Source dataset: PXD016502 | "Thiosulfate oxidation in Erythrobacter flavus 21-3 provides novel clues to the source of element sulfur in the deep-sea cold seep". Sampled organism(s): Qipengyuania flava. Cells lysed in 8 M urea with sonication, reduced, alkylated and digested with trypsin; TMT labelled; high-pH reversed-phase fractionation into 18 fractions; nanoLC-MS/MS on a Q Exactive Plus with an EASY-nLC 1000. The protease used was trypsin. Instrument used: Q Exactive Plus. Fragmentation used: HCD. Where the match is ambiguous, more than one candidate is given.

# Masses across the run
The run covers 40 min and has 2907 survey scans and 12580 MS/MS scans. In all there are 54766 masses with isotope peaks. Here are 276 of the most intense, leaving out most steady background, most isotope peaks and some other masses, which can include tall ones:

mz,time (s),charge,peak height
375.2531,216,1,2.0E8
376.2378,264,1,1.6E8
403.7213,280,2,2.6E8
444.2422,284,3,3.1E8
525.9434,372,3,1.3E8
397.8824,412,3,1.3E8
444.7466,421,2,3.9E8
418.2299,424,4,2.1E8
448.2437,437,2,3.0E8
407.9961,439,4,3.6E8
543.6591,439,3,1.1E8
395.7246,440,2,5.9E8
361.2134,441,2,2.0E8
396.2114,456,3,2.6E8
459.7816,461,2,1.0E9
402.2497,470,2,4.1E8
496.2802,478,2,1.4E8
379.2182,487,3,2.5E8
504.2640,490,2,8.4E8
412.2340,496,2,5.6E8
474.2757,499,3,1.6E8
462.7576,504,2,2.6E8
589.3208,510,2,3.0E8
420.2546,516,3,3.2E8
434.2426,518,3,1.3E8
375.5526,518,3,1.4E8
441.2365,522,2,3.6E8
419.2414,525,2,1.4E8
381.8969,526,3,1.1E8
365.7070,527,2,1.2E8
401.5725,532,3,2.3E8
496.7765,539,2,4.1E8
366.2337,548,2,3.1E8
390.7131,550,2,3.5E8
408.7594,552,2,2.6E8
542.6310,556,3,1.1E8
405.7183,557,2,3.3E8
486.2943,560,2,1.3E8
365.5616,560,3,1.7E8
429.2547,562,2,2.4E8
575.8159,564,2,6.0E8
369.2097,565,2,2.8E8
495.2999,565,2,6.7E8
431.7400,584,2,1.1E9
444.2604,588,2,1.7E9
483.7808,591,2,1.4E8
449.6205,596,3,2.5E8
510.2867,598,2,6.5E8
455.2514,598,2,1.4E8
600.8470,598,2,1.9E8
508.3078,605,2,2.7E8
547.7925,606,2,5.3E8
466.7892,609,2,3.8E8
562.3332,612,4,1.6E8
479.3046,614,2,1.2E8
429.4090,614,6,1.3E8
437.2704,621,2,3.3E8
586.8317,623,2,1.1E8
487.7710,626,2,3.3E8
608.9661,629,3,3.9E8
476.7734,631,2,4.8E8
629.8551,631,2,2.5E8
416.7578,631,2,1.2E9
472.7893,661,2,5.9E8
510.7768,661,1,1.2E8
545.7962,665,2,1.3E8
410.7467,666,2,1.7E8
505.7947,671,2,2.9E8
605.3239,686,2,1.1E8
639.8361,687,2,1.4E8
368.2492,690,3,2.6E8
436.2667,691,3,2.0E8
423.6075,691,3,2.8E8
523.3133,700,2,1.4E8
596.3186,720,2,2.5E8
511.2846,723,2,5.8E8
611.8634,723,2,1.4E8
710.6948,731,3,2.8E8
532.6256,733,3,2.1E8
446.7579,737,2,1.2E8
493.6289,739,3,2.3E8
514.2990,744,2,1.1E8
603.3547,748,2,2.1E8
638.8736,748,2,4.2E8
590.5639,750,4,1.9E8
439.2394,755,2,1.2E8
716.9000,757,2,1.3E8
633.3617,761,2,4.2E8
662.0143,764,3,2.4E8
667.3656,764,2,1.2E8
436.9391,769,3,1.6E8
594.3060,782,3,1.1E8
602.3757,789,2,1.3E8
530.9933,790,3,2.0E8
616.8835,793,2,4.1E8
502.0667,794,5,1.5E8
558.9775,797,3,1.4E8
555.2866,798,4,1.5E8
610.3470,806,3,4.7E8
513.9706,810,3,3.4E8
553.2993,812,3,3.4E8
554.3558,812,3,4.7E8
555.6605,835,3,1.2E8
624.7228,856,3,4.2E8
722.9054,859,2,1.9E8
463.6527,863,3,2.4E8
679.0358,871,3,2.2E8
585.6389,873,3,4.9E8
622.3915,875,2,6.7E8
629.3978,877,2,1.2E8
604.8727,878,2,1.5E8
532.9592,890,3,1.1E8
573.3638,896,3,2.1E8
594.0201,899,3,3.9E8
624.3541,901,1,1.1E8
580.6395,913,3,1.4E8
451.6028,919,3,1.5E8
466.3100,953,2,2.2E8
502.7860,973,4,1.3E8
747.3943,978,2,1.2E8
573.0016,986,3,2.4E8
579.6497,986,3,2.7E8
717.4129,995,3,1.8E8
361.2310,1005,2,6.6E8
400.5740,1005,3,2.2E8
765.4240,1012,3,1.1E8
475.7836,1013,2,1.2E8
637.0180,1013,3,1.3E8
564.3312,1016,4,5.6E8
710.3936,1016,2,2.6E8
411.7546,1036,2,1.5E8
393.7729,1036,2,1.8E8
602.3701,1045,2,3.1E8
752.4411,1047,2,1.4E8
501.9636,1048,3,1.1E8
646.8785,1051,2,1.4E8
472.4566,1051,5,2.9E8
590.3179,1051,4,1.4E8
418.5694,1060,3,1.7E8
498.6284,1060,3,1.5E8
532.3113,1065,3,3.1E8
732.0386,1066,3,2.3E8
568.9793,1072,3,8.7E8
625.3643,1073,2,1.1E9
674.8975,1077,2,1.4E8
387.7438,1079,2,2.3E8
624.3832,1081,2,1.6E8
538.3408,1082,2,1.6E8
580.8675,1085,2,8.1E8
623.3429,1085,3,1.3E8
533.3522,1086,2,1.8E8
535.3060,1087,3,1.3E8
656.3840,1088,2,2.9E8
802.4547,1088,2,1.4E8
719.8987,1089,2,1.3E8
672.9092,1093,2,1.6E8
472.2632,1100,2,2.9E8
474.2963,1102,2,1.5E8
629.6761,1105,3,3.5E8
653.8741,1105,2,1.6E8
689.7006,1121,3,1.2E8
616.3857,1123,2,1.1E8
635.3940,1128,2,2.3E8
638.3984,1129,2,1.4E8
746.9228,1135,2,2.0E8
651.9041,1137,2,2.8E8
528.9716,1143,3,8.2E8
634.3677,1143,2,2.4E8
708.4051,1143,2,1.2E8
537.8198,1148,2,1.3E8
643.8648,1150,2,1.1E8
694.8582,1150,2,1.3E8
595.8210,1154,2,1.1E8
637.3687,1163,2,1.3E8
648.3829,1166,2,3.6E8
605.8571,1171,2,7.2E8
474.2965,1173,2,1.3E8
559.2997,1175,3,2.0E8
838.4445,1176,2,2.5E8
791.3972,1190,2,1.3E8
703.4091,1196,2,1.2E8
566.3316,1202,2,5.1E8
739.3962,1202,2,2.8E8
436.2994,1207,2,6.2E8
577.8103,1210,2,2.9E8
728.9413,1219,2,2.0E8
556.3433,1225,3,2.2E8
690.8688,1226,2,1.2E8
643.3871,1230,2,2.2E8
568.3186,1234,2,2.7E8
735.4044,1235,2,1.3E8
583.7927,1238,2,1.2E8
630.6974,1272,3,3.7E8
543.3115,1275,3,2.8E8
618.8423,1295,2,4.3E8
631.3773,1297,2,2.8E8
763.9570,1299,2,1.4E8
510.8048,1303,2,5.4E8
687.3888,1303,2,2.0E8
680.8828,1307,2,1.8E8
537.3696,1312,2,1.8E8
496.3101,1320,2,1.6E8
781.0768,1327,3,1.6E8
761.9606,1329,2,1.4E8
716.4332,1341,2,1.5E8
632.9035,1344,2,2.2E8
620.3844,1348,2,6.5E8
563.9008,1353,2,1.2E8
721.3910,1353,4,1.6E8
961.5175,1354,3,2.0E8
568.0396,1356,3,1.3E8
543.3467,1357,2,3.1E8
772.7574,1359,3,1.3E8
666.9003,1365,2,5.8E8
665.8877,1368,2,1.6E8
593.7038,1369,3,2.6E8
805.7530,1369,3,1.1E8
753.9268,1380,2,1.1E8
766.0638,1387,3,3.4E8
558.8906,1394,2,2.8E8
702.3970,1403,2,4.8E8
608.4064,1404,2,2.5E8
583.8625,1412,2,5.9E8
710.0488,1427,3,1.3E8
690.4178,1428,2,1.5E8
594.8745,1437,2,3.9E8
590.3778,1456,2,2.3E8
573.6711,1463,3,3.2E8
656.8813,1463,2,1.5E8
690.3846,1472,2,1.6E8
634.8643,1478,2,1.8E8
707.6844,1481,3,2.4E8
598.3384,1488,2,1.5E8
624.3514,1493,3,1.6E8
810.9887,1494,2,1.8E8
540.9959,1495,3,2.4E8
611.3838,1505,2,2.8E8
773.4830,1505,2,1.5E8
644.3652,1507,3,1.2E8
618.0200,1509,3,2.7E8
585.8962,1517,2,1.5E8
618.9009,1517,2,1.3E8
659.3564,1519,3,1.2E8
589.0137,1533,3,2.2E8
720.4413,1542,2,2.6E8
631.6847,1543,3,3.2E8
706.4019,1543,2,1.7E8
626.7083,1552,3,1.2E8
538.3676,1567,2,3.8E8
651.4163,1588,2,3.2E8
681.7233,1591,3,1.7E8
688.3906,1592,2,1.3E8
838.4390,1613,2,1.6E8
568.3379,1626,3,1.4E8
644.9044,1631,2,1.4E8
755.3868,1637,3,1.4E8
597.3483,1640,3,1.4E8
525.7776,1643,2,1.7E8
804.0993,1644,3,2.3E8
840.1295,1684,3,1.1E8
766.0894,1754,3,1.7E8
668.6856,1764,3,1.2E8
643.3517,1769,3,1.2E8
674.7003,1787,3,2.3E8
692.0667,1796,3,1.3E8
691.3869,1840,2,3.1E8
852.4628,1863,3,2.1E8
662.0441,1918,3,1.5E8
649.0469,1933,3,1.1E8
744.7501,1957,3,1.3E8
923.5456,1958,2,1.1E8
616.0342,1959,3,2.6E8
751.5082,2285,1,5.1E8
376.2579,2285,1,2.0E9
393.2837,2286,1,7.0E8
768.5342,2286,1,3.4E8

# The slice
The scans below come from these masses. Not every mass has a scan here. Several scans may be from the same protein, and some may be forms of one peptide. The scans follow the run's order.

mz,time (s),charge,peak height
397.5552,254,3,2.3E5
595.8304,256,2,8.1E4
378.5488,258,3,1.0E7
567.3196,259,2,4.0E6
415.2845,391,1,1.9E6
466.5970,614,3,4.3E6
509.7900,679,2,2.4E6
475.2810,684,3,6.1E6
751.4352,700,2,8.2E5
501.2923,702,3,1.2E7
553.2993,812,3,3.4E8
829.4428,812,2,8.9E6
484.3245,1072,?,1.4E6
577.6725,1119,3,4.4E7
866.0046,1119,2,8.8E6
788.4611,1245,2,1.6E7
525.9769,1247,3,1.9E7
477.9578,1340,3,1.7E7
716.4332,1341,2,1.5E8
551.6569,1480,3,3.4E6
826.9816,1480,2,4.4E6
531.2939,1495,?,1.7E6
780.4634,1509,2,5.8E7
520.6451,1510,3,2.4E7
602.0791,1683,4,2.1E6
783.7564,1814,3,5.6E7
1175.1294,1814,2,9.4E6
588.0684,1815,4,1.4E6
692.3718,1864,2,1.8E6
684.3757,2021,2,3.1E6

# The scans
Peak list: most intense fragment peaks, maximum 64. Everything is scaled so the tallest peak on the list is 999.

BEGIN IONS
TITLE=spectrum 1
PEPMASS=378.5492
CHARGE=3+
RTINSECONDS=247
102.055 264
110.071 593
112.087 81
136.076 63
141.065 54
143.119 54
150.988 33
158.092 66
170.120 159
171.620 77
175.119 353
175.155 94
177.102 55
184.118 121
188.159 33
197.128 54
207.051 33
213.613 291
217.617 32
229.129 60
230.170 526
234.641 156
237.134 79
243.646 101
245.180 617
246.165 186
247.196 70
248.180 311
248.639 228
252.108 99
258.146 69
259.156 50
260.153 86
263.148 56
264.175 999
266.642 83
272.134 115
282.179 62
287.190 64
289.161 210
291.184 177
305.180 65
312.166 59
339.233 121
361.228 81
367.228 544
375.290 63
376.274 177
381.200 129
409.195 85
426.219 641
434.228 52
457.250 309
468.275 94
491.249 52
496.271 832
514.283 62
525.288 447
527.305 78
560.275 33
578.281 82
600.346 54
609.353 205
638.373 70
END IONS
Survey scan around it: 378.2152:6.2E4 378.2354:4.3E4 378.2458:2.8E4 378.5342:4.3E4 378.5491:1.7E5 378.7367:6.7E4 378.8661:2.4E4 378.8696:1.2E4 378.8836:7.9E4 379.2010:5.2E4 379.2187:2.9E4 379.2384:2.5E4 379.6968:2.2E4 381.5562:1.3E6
Peaks accounted for: y(1) at 175.119, y(2) at 289.161, y(3) at 426.219, y(3)++ at 213.613, y(4) at 525.288, y(4)++ at 263.148, y(5) at 638.373, b(1) at 367.228, b(1)++ at 184.118, b(2) at 496.271, b(2)++ at 248.639, b(3) at 609.353, b(3)++ at 305.180, y(1)-NH3 at 158.092, y(2)-NH3 at 272.134, y(3)-NH3 at 409.195, a(1) at 339.233, a(2) at 468.275, int(VH) at 237.134, int(HN) at 252.108, imm. E at 102.055, imm. H at 110.071, imm. R-NH3 at 112.087, whole tag at 230.170
Sequences that fit:
#1 [TMT6plex]-HEIVHNR - firm

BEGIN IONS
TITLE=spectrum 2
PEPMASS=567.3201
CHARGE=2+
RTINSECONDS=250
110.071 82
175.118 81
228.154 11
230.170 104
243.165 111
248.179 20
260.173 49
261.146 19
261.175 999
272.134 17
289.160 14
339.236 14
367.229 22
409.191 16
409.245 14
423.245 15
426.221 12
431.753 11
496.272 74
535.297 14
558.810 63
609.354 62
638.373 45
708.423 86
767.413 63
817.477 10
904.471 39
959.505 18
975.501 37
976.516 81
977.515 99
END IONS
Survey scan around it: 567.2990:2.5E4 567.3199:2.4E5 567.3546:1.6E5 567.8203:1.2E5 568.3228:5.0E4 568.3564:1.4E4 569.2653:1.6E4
The same neutral mass as scan 1, in a different charge state and at about the same time. Recurring here: that scan's b(1), b(2), b(3), y(1), y(2), y(3) and y(5).
Peaks accounted for: y(1) at 175.118, y(2) at 289.160, y(3) at 426.221, y(5) at 638.373, y(6) at 767.413, b(1) at 367.229, b(2) at 496.272, b(3) at 609.354, b(4) at 708.423, b(5)++ at 423.245, y(2)-NH3 at 272.134, y(3)-NH3 at 409.191, a(1) at 339.236, precursor-NH3++ at 558.810, imm. H at 110.071, whole tag at 230.170
Sequences that fit:
#1 [TMT6plex]-HEIVHNR - firm

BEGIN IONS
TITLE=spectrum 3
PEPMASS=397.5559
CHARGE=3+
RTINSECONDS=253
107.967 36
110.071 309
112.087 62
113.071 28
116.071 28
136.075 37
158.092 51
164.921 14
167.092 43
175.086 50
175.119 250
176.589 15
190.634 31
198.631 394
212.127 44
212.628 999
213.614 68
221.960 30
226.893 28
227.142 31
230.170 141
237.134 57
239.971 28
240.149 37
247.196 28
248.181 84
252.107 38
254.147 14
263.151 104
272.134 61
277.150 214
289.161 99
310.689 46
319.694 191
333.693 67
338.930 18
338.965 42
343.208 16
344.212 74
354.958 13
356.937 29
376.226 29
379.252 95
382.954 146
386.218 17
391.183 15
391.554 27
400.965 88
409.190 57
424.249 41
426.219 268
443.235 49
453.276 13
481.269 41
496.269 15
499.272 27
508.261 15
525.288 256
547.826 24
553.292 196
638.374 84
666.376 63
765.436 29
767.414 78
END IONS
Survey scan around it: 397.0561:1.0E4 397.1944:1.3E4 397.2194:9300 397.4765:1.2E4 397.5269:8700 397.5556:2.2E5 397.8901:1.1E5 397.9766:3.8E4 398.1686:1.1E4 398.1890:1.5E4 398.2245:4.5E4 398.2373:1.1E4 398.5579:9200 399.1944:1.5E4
Against scan 1, this peptide measures about 57.02 Da heavier. Recurring here: scan 1's y(1), y(2), y(3), y(3)++, y(4) and y(5). Moved by the same mass, divided by the ion's charge: scan 1's b(1) to 424.249, b(1)++ to 212.628, b(2) to 553.292, b(2)++ to 277.150, b(3) to 666.376.
Peaks accounted for: y(1) at 175.119, y(2) at 289.161, y(3) at 426.219, y(3)++ at 213.614, y(4) at 525.288, y(5) at 638.374, y(6) at 767.414, b(1) at 424.249, b(1)++ at 212.628, b(2) at 553.292, b(2)++ at 277.150, b(3) at 666.376, b(3)++ at 333.693, b(4) at 765.436, y(1)-NH3 at 158.092, y(2)-NH3 at 272.134, y(3)-NH3 at 409.190, y(4)-NH3 at 508.261, precursor-H2O+++ at 391.554, int(VH) at 237.134, int(HN) at 252.107, imm. H at 110.071, imm. R-NH3 at 112.087, whole tag at 230.170
Sequences that fit:
#1 [TMT6plex]-H[Carbamidomethyl]EIVHNR - good

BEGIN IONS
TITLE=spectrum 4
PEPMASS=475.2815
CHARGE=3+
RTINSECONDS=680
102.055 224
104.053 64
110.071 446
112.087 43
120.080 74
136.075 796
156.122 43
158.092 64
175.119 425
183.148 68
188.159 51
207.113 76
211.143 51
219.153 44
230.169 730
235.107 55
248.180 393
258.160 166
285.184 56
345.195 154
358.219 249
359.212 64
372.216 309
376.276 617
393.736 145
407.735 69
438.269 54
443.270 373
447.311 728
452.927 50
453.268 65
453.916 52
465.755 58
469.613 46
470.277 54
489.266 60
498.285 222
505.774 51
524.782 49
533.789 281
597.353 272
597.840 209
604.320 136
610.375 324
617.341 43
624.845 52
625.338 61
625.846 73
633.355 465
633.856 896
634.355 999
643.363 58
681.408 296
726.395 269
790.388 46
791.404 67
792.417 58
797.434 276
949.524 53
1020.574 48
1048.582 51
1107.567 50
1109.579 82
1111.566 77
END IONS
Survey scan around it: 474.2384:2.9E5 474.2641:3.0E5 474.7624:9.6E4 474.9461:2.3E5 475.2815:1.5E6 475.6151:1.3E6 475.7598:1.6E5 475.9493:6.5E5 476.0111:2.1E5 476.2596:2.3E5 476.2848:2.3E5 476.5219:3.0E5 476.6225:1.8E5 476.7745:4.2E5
Peaks accounted for: y(1) at 376.276, y(2) at 447.311, y(3) at 610.375, y(4) at 681.408, b(1) at 359.212, b(2)++ at 258.160, b(4)++ at 372.216, b(5)++ at 407.735, b(6)++ at 489.266, b(7)++ at 524.782, b(2)-NH3 at 498.285, b(3)-NH3 at 597.353, b(4)-NH3 at 726.395, b(5)-NH3 at 797.434, imm. E at 102.055, imm. R-NH3 at 112.087, imm. Y at 136.075, whole tag at 230.169
Sequences that fit:
#1 [TMT6plex]-ERVEAYAK[TMT6plex] - firm

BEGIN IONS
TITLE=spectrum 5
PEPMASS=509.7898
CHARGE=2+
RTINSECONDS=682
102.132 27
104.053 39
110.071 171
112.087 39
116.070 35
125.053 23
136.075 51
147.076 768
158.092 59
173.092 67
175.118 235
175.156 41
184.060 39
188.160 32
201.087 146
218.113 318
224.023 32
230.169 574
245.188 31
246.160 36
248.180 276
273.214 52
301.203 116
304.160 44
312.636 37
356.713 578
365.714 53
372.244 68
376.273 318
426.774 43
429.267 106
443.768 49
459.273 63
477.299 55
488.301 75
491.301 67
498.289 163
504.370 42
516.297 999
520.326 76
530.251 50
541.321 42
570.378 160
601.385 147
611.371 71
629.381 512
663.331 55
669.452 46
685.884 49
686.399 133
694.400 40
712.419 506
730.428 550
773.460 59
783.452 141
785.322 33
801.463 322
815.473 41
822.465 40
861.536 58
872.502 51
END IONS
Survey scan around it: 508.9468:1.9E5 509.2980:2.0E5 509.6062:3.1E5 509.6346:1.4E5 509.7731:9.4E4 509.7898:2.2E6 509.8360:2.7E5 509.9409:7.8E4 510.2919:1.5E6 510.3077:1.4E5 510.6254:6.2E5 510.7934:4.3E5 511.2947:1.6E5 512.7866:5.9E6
Peaks accounted for: y(1) at 147.076, y(2) at 218.113, b(1) at 301.203, b(2) at 372.244, b(3) at 429.267, b(4) at 516.297, b(5) at 629.381, b(6) at 730.428, b(7) at 801.463, b(8) at 872.502, y(2)-NH3 at 201.087, b(4)-H2O at 498.289, b(5)-H2O at 611.371, b(6)-H2O at 712.419, b(7)-H2O at 783.452, a(1) at 273.214, a(4) at 488.301, a(5) at 601.385, int(TA) at 173.092, whole tag at 230.169
Sequences that fit:
#1 [TMT6plex]-AAGSITAAQ - firm

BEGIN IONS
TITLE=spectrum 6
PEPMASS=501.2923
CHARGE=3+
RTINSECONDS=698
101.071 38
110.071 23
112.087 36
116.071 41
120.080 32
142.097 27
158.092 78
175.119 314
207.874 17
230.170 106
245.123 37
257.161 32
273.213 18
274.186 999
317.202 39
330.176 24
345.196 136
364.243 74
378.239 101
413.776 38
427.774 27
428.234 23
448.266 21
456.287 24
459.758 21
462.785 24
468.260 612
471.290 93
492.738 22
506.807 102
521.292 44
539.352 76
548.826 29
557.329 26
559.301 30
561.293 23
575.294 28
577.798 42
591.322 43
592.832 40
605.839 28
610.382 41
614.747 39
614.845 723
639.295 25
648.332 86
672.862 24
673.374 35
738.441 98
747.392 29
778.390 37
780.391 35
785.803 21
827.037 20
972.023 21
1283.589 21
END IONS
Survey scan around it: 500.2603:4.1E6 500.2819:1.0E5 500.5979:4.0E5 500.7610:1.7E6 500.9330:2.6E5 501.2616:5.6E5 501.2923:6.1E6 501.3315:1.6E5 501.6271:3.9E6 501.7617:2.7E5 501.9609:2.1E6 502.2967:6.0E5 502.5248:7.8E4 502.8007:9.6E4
Peaks accounted for: y(1) at 175.119, y(2) at 274.186, y(5) at 561.293, y(6) at 648.332, y(7) at 747.392, b(5)++ at 378.239, b(6)++ at 427.774, b(7)++ at 471.290, b(8)++ at 506.807, b(9)++ at 557.329, b(10)++ at 614.845, y(1)-NH3 at 158.092, y(2)-NH3 at 257.161, b(3)-NH3 at 539.352, b(4)-NH3 at 610.382, b(5)-NH3 at 738.441, b(10)-H2O++ at 605.839, imm. Q at 101.071, imm. R-NH3 at 112.087, whole tag at 230.170
Sequences that fit:
#1 [TMT6plex]-RLGAQVSATDVR - firm

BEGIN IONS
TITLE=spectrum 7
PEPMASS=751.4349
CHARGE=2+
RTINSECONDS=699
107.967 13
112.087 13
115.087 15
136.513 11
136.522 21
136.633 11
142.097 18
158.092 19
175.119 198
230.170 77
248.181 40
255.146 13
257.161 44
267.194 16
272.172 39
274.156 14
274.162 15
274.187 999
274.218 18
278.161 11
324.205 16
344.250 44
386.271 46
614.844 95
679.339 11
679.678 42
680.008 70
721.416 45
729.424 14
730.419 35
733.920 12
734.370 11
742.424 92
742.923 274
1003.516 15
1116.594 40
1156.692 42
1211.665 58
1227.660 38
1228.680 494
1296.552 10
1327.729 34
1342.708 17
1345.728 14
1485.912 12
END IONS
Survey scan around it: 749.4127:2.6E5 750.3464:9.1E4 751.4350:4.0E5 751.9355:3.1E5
The same neutral mass as scan 6, in a different charge state and at about the same time. Recurring here: scan 6's b(10)++, y(1) and y(2).
Peaks accounted for: y(1) at 175.119, y(2) at 274.187, y(10) at 1003.516, y(11) at 1116.594, b(1) at 386.271, b(10) at 1228.680, b(10)++ at 614.844, y(1)-NH3 at 158.092, y(2)-NH3 at 257.161, b(10)-NH3 at 1211.665, precursor-H2O++ at 742.424, precursor-NH3++ at 742.923, imm. R-NH3 at 112.087, whole tag at 230.170
Sequences that fit:
#1 [TMT6plex]-RLGAQVSATDVR - good

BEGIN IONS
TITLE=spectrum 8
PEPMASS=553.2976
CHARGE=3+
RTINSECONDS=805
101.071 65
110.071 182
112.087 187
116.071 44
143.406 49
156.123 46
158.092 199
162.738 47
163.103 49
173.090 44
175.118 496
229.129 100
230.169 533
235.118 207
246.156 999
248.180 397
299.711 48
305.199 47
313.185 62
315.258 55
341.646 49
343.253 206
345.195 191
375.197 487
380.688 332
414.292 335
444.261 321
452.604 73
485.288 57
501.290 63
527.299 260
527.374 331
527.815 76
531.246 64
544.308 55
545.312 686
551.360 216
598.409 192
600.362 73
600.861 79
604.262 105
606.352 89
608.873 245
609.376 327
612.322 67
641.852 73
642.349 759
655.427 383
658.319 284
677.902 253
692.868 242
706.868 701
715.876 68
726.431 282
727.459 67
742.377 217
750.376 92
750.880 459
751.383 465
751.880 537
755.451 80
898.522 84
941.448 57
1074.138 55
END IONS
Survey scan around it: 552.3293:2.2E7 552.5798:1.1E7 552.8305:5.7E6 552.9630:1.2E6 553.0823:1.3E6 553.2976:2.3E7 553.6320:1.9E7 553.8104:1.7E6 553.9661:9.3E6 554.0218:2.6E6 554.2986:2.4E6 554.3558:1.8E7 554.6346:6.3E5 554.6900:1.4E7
Peaks accounted for: y(1) at 175.118, y(2) at 246.156, y(3) at 375.197, y(5) at 604.262, y(6)++ at 380.688, y(13)++ at 658.319, b(1) at 343.253, b(2) at 414.292, b(3) at 527.374, b(4) at 598.409, b(5) at 655.427, b(8) at 898.522, b(9)++ at 527.815, b(11)++ at 642.349, b(12)++ at 706.868, b(13)++ at 742.377, y(1)-NH3 at 158.092, y(2)-NH3 at 229.129, a(1) at 315.258, int(ALAG) at 313.185, imm. R-NH3 at 112.087, whole tag at 230.169
Sequences that fit:
#1 [TMT6plex]-LALAGAGDRNDEAR - firm

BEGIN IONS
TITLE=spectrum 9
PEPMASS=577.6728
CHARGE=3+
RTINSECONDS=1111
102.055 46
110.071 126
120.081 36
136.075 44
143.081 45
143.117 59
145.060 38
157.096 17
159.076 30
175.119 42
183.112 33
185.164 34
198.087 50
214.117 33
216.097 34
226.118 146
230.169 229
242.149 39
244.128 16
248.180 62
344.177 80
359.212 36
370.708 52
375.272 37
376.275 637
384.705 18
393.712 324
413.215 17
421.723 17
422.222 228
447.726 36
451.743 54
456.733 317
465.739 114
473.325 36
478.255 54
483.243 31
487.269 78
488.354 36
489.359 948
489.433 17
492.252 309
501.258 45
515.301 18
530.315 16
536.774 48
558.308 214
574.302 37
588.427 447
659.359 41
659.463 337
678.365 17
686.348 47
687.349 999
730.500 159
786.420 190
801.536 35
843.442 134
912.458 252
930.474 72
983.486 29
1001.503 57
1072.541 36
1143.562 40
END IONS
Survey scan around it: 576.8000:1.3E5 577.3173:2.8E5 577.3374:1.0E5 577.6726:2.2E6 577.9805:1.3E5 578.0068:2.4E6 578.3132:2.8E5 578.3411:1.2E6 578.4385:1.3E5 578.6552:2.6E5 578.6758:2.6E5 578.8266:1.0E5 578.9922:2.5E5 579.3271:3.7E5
Peaks accounted for: y(1) at 376.275, y(2) at 489.359, y(3) at 588.427, y(4) at 659.463, y(5) at 730.500, y(6) at 801.536, b(1) at 359.212, b(3) at 487.269, b(4) at 558.308, b(5) at 687.349, b(6) at 786.420, b(7) at 843.442, b(8) at 930.474, b(9) at 1001.503, b(10) at 1072.541, b(8)-H2O at 912.458, a(4) at 530.315, a(5) at 659.359, int(AA) at 143.081, int(GS) at 145.060, int(VG) at 157.096, int(SA) at 159.076, int(GSA-H2O) at 198.087, int(AAA) at 214.117, int(GSA) at 216.097, int(VGS-H2O) at 226.118, int(AAV) at 242.149, int(VGS) at 244.128, imm. E at 102.055, whole tag at 230.169
Sequences that fit:
#1 [TMT6plex]-EAGAEVGSAAAVIK[TMT6plex] - firm

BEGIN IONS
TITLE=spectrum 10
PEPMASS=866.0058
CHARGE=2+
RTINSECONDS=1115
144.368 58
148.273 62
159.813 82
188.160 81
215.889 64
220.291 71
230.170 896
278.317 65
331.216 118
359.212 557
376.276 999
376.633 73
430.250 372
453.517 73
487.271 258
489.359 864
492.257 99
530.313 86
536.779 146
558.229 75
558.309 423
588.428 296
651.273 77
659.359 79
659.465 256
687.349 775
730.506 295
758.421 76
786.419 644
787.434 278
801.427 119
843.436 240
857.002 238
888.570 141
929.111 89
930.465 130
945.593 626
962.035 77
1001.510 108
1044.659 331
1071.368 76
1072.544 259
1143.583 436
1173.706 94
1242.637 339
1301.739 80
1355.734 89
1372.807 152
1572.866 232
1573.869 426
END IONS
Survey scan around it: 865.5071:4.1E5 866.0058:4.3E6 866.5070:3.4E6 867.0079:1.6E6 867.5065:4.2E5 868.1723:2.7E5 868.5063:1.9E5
The same neutral mass as scan 9, in a different charge state and at about the same time. Shared peaks include scan 9's b(8), b(9), b(10), y(1), y(2), y(3), y(4) and y(5).
Peaks accounted for: y(1) at 376.276, y(2) at 489.359, y(3) at 588.428, y(4) at 659.465, y(5) at 730.506, y(7) at 888.570, y(8) at 945.593, y(9) at 1044.659, y(10) at 1173.706, y(13) at 1372.807, b(1) at 359.212, b(2) at 430.250, b(3) at 487.271, b(4) at 558.309, b(5) at 687.349, b(6) at 786.419, b(7) at 843.436, b(8) at 930.465, b(9) at 1001.510, b(10) at 1072.544, b(11) at 1143.583, b(13) at 1355.734, a(1) at 331.216, a(4) at 530.313, a(5) at 659.359, a(6) at 758.421, precursor-H2O++ at 857.002, whole tag at 230.170
Sequences that fit:
#1 [TMT6plex]-EAGAEVGSAAAVIK[TMT6plex] - firm

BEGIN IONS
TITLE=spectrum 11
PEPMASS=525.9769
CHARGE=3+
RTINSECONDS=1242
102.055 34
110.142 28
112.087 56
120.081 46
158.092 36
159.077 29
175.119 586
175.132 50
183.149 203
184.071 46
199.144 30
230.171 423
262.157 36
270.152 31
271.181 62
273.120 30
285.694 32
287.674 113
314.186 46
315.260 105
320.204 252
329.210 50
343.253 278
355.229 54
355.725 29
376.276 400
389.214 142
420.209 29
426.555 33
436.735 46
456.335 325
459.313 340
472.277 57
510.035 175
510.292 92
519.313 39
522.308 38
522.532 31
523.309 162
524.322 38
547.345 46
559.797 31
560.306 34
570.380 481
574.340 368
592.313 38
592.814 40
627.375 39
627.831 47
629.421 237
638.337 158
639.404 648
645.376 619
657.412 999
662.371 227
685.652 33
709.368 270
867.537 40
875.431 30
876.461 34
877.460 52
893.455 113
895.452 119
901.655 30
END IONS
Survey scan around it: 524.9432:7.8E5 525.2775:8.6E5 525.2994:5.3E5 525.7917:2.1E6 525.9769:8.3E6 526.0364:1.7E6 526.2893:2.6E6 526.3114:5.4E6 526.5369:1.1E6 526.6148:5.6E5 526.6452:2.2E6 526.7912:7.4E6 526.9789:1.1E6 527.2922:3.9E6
Peaks accounted for: y(1) at 376.276, y(2) at 523.309, y(2)++ at 262.157, y(3) at 638.337, y(4) at 709.368, b(1) at 343.253, b(2) at 456.335, b(3) at 570.380, b(4) at 657.412, b(6) at 867.537, y(2)-CH4SO at 459.313, y(3)-CH4SO at 574.340, y(4)-CH4SO at 645.376, b(4)-H2O at 639.404, a(1) at 315.260, a(4) at 629.421, whole tag at 230.171
Sequences that fit:
#1 [TMT6plex]-LINSPIADM[Oxidation]K[TMT6plex] - firm

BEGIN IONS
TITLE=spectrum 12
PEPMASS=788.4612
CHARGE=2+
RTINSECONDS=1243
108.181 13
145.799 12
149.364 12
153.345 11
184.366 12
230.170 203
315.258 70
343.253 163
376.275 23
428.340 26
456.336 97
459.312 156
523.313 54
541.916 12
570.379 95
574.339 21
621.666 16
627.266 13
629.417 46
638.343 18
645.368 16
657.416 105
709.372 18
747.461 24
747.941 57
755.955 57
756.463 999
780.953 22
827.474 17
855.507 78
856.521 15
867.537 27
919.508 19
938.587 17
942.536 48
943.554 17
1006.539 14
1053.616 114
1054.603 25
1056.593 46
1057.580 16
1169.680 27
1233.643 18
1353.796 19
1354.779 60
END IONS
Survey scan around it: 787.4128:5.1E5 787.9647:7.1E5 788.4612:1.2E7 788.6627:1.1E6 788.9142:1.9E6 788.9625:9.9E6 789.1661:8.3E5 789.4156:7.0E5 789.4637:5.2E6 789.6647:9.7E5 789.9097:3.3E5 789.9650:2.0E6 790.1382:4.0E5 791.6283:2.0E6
Same neutral mass as scan 11, in a different charge state and at about the same time. The peaks in common include that scan's b(2), b(3), b(4), b(6), y(1), y(2), y(3) and y(4).
Peaks accounted for: y(1) at 376.275, y(2) at 523.313, y(3) at 638.343, y(4) at 709.372, y(6) at 919.508, y(7) at 1006.539, b(1) at 343.253, b(2) at 456.336, b(3) at 570.379, b(4) at 657.416, b(6) at 867.537, b(7) at 938.587, b(8) at 1053.616, y(2)-CH4SO at 459.312, y(3)-CH4SO at 574.339, y(6)-CH4SO at 855.507, y(8)-CH4SO at 1056.593, a(1) at 315.258, a(2) at 428.340, a(4) at 629.417, precursor-CH4SO++ at 756.463, whole tag at 230.170
Sequences that fit:
#1 [TMT6plex]-LINSPIADM[Oxidation]K[TMT6plex] - firm

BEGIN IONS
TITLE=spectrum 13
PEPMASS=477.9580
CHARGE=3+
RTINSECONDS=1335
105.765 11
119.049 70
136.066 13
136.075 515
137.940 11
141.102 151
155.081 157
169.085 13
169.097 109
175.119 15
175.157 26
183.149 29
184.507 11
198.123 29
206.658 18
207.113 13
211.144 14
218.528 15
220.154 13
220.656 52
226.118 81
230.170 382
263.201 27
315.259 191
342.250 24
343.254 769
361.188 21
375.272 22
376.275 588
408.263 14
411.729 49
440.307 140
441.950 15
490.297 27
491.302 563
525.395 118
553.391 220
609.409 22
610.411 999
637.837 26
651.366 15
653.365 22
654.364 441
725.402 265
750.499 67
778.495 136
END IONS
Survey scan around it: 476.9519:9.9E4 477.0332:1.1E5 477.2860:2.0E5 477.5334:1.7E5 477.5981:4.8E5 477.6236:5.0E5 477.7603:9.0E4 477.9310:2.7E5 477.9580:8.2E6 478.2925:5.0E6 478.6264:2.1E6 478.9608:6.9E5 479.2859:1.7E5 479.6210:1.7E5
Peaks accounted for: y(1) at 376.275, y(2) at 491.302, y(3) at 654.364, y(4) at 725.402, y(5)++ at 411.729, b(1) at 343.254, b(2) at 440.307, b(3) at 553.391, b(4) at 610.411, b(6) at 778.495, a(1) at 315.259, a(3) at 525.395, int(PA-CO) at 141.102, int(GP) at 155.081, int(PA) at 169.097, int(PI-CO) at 183.149, int(PI) at 211.144, int(GPA) at 226.118, imm. Y at 136.075, whole tag at 230.170
Sequences that fit:
#1 [TMT6plex]-LPIGPAYDK[TMT6plex] - firm

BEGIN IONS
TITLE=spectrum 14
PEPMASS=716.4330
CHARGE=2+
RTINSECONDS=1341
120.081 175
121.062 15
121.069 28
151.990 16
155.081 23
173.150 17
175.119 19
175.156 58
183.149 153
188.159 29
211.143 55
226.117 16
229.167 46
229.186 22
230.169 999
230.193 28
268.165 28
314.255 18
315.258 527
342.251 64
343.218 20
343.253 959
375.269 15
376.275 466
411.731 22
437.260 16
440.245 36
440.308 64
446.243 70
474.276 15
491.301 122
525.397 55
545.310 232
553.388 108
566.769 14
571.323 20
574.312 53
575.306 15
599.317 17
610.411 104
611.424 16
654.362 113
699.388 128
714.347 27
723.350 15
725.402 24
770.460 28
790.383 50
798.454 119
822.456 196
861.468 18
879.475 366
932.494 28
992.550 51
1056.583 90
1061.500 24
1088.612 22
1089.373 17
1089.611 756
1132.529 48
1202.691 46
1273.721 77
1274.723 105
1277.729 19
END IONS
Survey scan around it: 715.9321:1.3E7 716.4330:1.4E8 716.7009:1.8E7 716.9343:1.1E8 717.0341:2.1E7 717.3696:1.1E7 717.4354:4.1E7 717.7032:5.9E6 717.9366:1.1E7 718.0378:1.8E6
Same neutral mass as scan 13, at another charge and at about the same time. Shared peaks include scan 13's b(2), b(3), b(4), y(1), y(2), y(3), y(4) and y(5)++.
Peaks accounted for: y(1) at 376.275, y(2) at 491.301, y(3) at 654.362, y(4) at 725.402, y(5) at 822.456, y(5)++ at 411.731, y(6) at 879.475, y(6)++ at 440.245, y(7) at 992.550, y(8) at 1089.611, y(8)++ at 545.310, b(1) at 343.253, b(2) at 440.308, b(3) at 553.388, b(4) at 610.411, b(8) at 1056.583, y(2)-NH3 at 474.276, y(6)-H2O at 861.468, a(1) at 315.258, a(3) at 525.397, int(GP) at 155.081, int(PI-CO) at 183.149, int(PI) at 211.143, int(GPA) at 226.117, int(PIG) at 268.165, int(PIGPAY) at 599.317, whole tag at 230.169
Sequences that fit:
#1 [TMT6plex]-LPIGPAYDK[TMT6plex] - firm
Likely interfering peptide: [TMT6plex]-TDVPGVFAAGDVTDHVYR (3+, m/z 716.70): y(1) at 175.119, b(2) at 446.243, y(4) at 574.312, b(5) at 699.388, y(6) at 790.383, b(6) at 798.454, y(9) at 1061.500, y(10) at 1132.529

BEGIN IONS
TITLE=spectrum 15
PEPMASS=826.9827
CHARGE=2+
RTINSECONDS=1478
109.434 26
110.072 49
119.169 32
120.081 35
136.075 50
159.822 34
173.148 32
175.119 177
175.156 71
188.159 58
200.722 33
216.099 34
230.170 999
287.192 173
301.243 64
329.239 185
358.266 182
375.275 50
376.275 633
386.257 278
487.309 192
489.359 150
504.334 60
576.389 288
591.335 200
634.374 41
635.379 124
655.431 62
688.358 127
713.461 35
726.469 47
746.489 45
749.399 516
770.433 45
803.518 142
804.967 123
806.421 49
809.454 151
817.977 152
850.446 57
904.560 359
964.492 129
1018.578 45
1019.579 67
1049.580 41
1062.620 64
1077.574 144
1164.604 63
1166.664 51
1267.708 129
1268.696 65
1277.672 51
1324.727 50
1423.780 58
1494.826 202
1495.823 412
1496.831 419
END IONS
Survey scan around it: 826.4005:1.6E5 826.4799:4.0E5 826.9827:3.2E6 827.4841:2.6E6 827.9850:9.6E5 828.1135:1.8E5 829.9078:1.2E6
Peaks accounted for: y(1) at 376.275, y(2) at 489.359, y(3) at 576.389, y(5) at 746.489, y(6) at 803.518, y(7) at 904.560, y(8) at 1019.579, y(9) at 1166.664, y(10) at 1267.708, b(1) at 287.192, b(2) at 386.257, b(3) at 487.309, b(4) at 634.374, b(5) at 749.399, b(6) at 850.446, b(8) at 964.492, b(9) at 1077.574, b(10) at 1164.604, b(11) at 1277.672, a(2) at 358.266, a(9) at 1049.580, precursor-H2O++ at 817.977, int(TGG) at 216.099, imm. F at 120.081, whole tag at 230.170
Sequences that fit:
#1 [TMT6plex]-GVTFDTGGISIK[TMT6plex] - firm

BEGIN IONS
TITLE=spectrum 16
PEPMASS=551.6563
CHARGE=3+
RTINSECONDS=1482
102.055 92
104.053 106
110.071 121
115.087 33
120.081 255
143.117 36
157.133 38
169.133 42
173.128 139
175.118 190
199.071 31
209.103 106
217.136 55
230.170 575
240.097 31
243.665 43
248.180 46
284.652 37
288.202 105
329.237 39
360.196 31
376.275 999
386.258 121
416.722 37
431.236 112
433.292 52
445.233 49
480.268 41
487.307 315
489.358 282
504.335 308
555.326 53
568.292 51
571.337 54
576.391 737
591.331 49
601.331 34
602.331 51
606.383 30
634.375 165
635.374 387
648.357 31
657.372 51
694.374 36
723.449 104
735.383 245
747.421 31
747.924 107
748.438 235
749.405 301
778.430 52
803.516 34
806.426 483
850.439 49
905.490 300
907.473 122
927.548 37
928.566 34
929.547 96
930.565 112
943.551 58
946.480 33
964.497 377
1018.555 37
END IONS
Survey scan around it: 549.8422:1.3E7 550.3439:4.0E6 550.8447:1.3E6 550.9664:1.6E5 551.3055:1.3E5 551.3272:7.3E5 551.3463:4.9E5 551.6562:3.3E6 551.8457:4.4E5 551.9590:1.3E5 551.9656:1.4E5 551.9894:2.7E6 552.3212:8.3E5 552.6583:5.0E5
The same neutral mass as scan 15, at another charge and at about the same time. Shared peaks include that scan's b(3), b(4), b(5), b(8), y(1), y(2), y(3) and y(6).
Peaks accounted for: y(1) at 376.275, y(2) at 489.358, y(3) at 576.391, y(6) at 803.516, b(2) at 386.258, b(3) at 487.307, b(4) at 634.375, b(5) at 749.405, b(7) at 907.473, b(8) at 964.497, b(8)-H2O at 946.480, a(4) at 606.383, imm. F at 120.081, whole tag at 230.170
Sequences that fit:
#1 [TMT6plex]-GVTFDTGGISIK[TMT6plex] - firm

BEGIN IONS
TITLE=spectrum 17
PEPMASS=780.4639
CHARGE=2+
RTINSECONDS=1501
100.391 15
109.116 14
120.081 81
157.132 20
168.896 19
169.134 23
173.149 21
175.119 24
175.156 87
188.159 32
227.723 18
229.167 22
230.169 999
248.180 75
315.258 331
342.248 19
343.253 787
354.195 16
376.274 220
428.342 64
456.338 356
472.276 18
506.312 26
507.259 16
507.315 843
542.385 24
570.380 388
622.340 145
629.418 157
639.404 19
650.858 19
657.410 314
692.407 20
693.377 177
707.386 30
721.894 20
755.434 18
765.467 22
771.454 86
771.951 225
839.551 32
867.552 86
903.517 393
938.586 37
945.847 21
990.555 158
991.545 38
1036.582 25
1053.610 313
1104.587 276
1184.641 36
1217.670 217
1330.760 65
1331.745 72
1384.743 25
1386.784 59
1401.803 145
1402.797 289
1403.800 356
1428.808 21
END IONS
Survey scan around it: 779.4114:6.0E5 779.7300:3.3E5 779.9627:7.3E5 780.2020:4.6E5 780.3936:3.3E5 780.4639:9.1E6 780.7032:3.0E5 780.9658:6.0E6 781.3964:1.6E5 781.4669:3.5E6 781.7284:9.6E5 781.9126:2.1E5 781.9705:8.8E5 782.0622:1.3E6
Relative to scan 12, the neutral mass is about 15.99 Da lighter. Shared peaks include that scan's b(1), b(2), b(3), b(4), b(6), b(7), b(8) and y(1). Moved by the same mass: that scan's y(2) to 507.315, y(3) to 622.340, y(4) to 693.377, y(6) to 903.517, y(7) to 990.555.
Peaks accounted for: y(1) at 376.274, y(2) at 507.315, y(3) at 622.340, y(4) at 693.377, y(6) at 903.517, y(7) at 990.555, y(8) at 1104.587, y(9) at 1217.670, b(1) at 343.253, b(2) at 456.338, b(3) at 570.380, b(4) at 657.410, b(6) at 867.552, b(7) at 938.586, b(8) at 1053.610, b(9) at 1184.641, b(4)-H2O at 639.404, b(8)-NH3 at 1036.582, a(1) at 315.258, a(2) at 428.342, a(3) at 542.385, a(4) at 629.418, a(6) at 839.551, precursor-H2O++ at 771.454, precursor-NH3++ at 771.951, whole tag at 230.169
Sequences that fit:
#1 [TMT6plex]-LINSPIADMK[TMT6plex] - firm

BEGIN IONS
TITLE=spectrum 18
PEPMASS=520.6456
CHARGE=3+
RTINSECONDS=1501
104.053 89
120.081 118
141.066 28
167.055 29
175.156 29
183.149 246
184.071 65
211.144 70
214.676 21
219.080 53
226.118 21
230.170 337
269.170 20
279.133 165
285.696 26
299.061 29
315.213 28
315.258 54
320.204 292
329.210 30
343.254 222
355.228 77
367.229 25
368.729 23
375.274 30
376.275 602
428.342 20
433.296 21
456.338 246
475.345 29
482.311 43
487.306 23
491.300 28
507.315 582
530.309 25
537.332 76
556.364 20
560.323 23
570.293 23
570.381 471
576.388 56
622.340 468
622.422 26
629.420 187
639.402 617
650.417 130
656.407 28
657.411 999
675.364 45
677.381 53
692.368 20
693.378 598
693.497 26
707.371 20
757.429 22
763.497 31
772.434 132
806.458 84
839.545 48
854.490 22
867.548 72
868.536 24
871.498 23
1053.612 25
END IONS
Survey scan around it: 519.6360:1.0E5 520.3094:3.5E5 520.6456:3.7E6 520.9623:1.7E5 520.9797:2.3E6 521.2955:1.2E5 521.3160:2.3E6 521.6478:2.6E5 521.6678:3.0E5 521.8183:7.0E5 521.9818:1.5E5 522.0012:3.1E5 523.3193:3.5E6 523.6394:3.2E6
Same neutral mass as scan 17, at another charge and at about the same time. Recurring here: scan 17's b(3), b(4), b(6), b(8), y(1), y(2), y(3) and y(4).
Peaks accounted for: y(1) at 376.275, y(2) at 507.315, y(3) at 622.340, y(4) at 693.378, y(5) at 806.458, b(1) at 343.254, b(2) at 456.338, b(3) at 570.381, b(4) at 657.411, b(6) at 867.548, b(8) at 1053.612, y(4)-H2O at 675.364, b(4)-H2O at 639.402, a(1) at 315.258, a(2) at 428.342, a(4) at 629.420, int(PI-CO) at 183.149, int(PI) at 211.144, imm. M at 104.053, whole tag at 230.170
Sequences that fit:
#1 [TMT6plex]-LINSPIADMK[TMT6plex] - firm

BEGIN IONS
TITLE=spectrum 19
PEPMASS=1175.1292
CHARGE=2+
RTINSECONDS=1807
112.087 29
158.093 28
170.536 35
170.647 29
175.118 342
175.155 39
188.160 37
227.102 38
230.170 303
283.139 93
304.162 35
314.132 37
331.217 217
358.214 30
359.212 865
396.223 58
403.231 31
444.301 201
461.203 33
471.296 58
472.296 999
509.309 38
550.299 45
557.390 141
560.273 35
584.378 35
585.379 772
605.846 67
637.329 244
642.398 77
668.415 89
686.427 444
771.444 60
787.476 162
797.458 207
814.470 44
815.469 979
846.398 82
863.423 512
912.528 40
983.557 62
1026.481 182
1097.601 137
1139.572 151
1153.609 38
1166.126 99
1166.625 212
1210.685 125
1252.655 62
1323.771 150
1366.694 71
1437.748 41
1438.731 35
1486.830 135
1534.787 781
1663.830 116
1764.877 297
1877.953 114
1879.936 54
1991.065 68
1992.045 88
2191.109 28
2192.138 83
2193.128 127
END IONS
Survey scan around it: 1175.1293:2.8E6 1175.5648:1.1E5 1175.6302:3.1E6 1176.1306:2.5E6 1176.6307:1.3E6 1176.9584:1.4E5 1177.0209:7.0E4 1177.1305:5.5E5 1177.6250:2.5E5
Peaks accounted for: y(1) at 175.118, y(2) at 304.162, y(3) at 403.231, y(4) at 550.299, y(5) at 637.329, y(7) at 863.423, y(8) at 1026.481, y(9) at 1139.572, y(10) at 1252.655, y(11) at 1366.694, y(13) at 1534.787, y(14) at 1663.830, y(15) at 1764.877, y(16) at 1877.953, b(1) at 359.212, b(2) at 472.296, b(3) at 585.379, b(4) at 686.427, b(5) at 815.469, b(6) at 912.528, b(7) at 983.557, b(8) at 1097.601, b(9) at 1210.685, b(10) at 1323.771, b(11) at 1486.830, y(1)-NH3 at 158.093, y(7)-NH3 at 846.398, b(4)-H2O at 668.415, b(5)-H2O at 797.458, a(1) at 331.217, a(2) at 444.301, a(3) at 557.390, a(5) at 787.476, precursor-H2O++ at 1166.126, precursor-NH3++ at 1166.625, int(EP) at 227.102, int(PAN) at 283.139, int(PES) at 314.132, int(PANI) at 396.223, int(PESF) at 461.203, int(PANIL) at 509.309, int(PESFV) at 560.273, imm. R-NH3 at 112.087, whole tag at 230.170
Sequences that fit:
#1 [TMT6plex]-ELITEPANILYPESFVER - firm

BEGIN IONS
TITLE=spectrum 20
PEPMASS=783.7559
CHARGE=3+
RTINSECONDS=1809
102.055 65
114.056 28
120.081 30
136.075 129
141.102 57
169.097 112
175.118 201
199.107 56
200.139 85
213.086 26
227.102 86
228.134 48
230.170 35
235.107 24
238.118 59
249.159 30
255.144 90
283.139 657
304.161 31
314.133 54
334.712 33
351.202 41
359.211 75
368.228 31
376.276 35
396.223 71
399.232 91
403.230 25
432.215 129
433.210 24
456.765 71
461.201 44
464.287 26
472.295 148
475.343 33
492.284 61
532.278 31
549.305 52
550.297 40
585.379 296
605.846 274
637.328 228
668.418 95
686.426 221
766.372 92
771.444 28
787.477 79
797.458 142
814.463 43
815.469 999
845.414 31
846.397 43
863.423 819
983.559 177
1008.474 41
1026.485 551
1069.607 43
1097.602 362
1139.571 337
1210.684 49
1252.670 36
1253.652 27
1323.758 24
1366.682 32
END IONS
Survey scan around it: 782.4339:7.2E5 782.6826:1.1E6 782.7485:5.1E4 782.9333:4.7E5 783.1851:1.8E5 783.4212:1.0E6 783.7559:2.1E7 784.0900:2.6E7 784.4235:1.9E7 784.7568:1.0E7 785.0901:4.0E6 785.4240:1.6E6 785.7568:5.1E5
Same neutral mass as scan 19, at another charge and at about the same time. Shared peaks include scan 19's y(1), y(2), y(3), y(4), y(5), y(7), y(8) and y(9).
Peaks accounted for: y(1) at 175.118, y(2) at 304.161, y(3) at 403.230, y(4) at 550.297, y(5) at 637.328, y(6) at 766.372, y(7) at 863.423, y(7)++ at 432.215, y(8) at 1026.485, y(9) at 1139.571, b(1) at 359.211, b(2) at 472.295, b(3) at 585.379, b(4) at 686.426, b(5) at 815.469, b(7) at 983.559, b(8) at 1097.602, b(9) at 1210.684, b(10) at 1323.758, y(7)-H2O at 845.414, y(7)-NH3 at 846.397, y(8)-H2O at 1008.474, b(4)-H2O at 668.418, b(5)-H2O at 797.458, a(5) at 787.477, a(8) at 1069.607, int(PA-CO) at 141.102, int(PA) at 169.097, int(EP-CO) at 199.107, int(NI-CO) at 200.139, int(EP) at 227.102, int(NI) at 228.134, int(SF) at 235.107, int(PAN) at 283.139, int(PES) at 314.133, int(PANI) at 396.223, int(PESF) at 461.201, imm. E at 102.055, imm. F at 120.081, imm. Y at 136.075, whole tag at 230.170
Sequences that fit:
#1 [TMT6plex]-ELITEPANILYPESFVER - firm

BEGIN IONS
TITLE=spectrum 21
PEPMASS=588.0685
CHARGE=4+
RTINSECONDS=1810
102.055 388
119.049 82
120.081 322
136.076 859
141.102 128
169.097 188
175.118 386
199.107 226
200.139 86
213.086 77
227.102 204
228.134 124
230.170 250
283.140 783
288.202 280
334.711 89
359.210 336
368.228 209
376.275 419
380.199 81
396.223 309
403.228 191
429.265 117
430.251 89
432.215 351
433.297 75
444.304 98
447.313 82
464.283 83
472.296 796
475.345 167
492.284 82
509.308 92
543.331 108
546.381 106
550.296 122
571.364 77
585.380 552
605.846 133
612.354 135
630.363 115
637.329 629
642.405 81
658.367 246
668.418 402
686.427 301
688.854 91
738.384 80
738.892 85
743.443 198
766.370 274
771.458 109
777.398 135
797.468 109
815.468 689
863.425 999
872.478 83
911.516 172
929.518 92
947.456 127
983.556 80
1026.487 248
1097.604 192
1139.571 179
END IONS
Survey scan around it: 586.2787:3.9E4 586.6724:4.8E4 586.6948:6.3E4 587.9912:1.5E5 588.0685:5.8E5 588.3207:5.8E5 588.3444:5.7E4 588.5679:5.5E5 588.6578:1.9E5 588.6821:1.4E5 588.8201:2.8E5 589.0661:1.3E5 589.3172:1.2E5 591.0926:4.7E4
The same neutral mass as scan 20, at another charge and at about the same time. Recurring here: scan 20's y(3), y(4), y(5), y(6), y(7), y(7)++, y(8) and y(9).
Peaks accounted for: y(1) at 175.118, y(3) at 403.228, y(4) at 550.296, y(5) at 637.329, y(6) at 766.370, y(7) at 863.425, y(7)++ at 432.215, y(8) at 1026.487, y(9) at 1139.571, b(1) at 359.210, b(2) at 472.296, b(3) at 585.380, b(4) at 686.427, b(5) at 815.468, b(7) at 983.556, b(8) at 1097.604, b(4)-H2O at 668.418, a(2) at 444.304, int(PA-CO) at 141.102, int(PA) at 169.097, int(EP-CO) at 199.107, int(NI-CO) at 200.139, int(EP) at 227.102, int(NI) at 228.134, int(PAN) at 283.140, int(PANI) at 396.223, int(PANIL) at 509.308, imm. E at 102.055, imm. F at 120.081, imm. Y at 136.076, whole tag at 230.170
Sequences that fit:
#1 [TMT6plex]-ELITEPANILYPESFVER - firm
Likely interfering peptide: [TMT6plex]-AEISM[Oxidation]LEGAVLDIR (3+, m/z 587.99): y(2) at 288.202, b(2) at 430.251, b(3) at 543.331, b(4) at 630.363, y(7) at 743.443, b(5) at 777.398, y(8) at 872.478

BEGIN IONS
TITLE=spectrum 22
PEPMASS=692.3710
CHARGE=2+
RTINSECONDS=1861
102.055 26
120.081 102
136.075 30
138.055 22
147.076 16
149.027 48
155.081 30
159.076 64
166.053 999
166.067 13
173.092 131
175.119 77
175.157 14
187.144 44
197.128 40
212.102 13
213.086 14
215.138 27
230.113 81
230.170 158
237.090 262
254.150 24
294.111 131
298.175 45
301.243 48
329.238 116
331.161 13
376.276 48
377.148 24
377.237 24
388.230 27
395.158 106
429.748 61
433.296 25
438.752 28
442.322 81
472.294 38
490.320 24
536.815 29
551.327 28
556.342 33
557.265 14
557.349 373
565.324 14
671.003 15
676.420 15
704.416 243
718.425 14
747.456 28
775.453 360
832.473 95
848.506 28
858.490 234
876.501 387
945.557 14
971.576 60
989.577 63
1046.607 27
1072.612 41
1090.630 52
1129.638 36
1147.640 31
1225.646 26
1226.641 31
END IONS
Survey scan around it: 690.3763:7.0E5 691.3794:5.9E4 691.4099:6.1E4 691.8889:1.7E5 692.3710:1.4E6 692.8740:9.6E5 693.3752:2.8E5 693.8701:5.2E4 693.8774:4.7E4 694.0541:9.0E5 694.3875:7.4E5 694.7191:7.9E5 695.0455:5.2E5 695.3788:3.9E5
Peaks accounted for: y(1) at 166.053, y(2) at 237.090, y(3) at 294.111, y(4) at 395.158, b(1) at 329.238, b(2) at 442.322, b(3) at 557.349, b(4) at 704.416, b(5) at 775.453, b(6) at 876.501, b(7) at 989.577, b(8) at 1090.630, y(1)-CH4SO at 102.055, y(2)-CH4SO at 173.092, y(3)-CH4SO at 230.113, y(4)-CH4SO at 331.161, y(4)-H2O at 377.148, b(6)-H2O at 858.490, b(7)-H2O at 971.576, b(8)-H2O at 1072.612, b(9)-H2O at 1129.638, a(1) at 301.243, a(4) at 676.420, a(5) at 747.456, a(6) at 848.506, int(TG) at 159.076, int(TL-CO) at 187.144, int(TL-H2O) at 197.128, int(TL) at 215.138, imm. F at 120.081, whole tag at 230.170
Sequences that fit:
#1 [TMT6plex]-VLDFATLTGAM[Oxidation] - firm

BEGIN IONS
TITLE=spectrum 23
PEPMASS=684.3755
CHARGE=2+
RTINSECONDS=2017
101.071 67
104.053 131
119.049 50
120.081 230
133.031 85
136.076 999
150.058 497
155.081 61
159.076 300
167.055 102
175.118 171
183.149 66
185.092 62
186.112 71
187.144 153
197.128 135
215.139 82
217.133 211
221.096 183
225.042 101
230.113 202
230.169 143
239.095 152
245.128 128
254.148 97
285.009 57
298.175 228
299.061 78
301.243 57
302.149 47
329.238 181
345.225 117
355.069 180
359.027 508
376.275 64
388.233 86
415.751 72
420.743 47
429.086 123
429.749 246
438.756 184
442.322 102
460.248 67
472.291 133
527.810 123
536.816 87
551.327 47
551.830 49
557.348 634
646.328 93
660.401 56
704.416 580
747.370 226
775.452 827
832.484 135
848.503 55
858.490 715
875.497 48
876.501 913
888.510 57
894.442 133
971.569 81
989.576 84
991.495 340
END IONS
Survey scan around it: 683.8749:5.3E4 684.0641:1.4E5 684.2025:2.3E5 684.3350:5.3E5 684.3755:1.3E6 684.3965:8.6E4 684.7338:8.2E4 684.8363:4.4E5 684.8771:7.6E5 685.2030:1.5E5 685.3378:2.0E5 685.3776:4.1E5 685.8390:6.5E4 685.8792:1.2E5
Against scan 22, the neutral mass is about 15.99 Da lighter. Recurring here: scan 22's b(1), b(2), b(3), b(4), b(5), b(6) and b(7). Shifted by that mass: that scan's y(1) to 150.058, y(2) to 221.096.
Peaks accounted for: y(1) at 150.058, y(2) at 221.096, b(1) at 329.238, b(2) at 442.322, b(3) at 557.348, b(4) at 704.416, b(5) at 775.452, b(6) at 876.501, b(7) at 989.576, y(7)-H2O at 646.328, b(6)-H2O at 858.490, b(7)-H2O at 971.569, a(1) at 301.243, a(6) at 848.503, int(TG) at 159.076, int(TL-CO) at 187.144, int(TL-H2O) at 197.128, int(TL) at 215.139, int(TGA) at 230.113, imm. M at 104.053, imm. F at 120.081, whole tag at 230.169
Sequences that fit:
#1 [TMT6plex]-VLDFATLTGAM - firm

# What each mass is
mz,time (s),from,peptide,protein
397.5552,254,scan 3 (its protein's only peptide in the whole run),[TMT6plex]-H[Carbamidomethyl]EIVHNR,ispH (rests on one peptide)
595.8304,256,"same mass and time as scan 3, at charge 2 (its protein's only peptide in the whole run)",[TMT6plex]-H[Carbamidomethyl]EIVHNR,ispH (rests on one peptide)
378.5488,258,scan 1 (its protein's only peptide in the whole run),[TMT6plex]-HEIVHNR,ispH (rests on one peptide)
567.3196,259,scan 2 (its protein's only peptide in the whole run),[TMT6plex]-HEIVHNR,ispH (rests on one peptide)
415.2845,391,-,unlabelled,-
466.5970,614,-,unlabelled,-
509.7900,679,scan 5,[TMT6plex]-AAGSITAAQ,pepA
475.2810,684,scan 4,[TMT6plex]-ERVEAYAK[TMT6plex],NAD(P) transhydrogenase subunit alpha part 1 (A0A5P6NAT7)
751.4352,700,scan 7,[TMT6plex]-RLGAQVSATDVR,NAD(P) transhydrogenase subunit alpha part 1 (A0A5P6NAT7)
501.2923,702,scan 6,[TMT6plex]-RLGAQVSATDVR,NAD(P) transhydrogenase subunit alpha part 1 (A0A5P6NAT7)
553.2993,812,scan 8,[TMT6plex]-LALAGAGDRNDEAR,pepA
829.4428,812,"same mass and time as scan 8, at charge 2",[TMT6plex]-LALAGAGDRNDEAR,pepA
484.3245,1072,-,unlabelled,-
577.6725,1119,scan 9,[TMT6plex]-EAGAEVGSAAAVIK[TMT6plex],NAD(P) transhydrogenase subunit alpha part 1 (A0A5P6NAT7)
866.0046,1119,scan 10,[TMT6plex]-EAGAEVGSAAAVIK[TMT6plex],NAD(P) transhydrogenase subunit alpha part 1 (A0A5P6NAT7)
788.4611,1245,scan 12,[TMT6plex]-LINSPIADM[Oxidation]K[TMT6plex],pepA
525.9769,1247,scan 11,[TMT6plex]-LINSPIADM[Oxidation]K[TMT6plex],pepA
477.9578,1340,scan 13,[TMT6plex]-LPIGPAYDK[TMT6plex],pepA
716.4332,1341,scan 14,[TMT6plex]-LPIGPAYDK[TMT6plex],pepA
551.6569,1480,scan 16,[TMT6plex]-GVTFDTGGISIK[TMT6plex],pepA
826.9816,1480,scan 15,[TMT6plex]-GVTFDTGGISIK[TMT6plex],pepA
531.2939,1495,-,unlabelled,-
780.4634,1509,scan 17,[TMT6plex]-LINSPIADMK[TMT6plex],pepA
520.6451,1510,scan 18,[TMT6plex]-LINSPIADMK[TMT6plex],pepA
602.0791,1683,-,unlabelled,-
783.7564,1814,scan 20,[TMT6plex]-ELITEPANILYPESFVER,pepA
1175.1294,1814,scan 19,[TMT6plex]-ELITEPANILYPESFVER,pepA
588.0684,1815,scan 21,[TMT6plex]-ELITEPANILYPESFVER,pepA
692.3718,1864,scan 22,[TMT6plex]-VLDFATLTGAM[Oxidation],pepA
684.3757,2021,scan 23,[TMT6plex]-VLDFATLTGAM,pepA

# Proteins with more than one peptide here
- Scans 4, 6, 7, 9 and 10: 3 peptides of NAD(P) transhydrogenase subunit alpha part 1 (D0Y83_07575, A0A5P6NAT7, Qipengyuania flava). These scans cover residues 54-67, 103-110 and 189-200 of its 377 residues.
- Scans 5, 8, 11, 12, 13, 14, 15, 16, 17, 18, 19, 20, 21, 22 and 23: 7 peptides of Probable cytosol aminopeptidase (pepA, A0A5P6NDS8, Qipengyuania flava). These scans cover residues 63-76, 173-190, 252-263, 356-366, 402-420 and 426-434 of its 486 residues.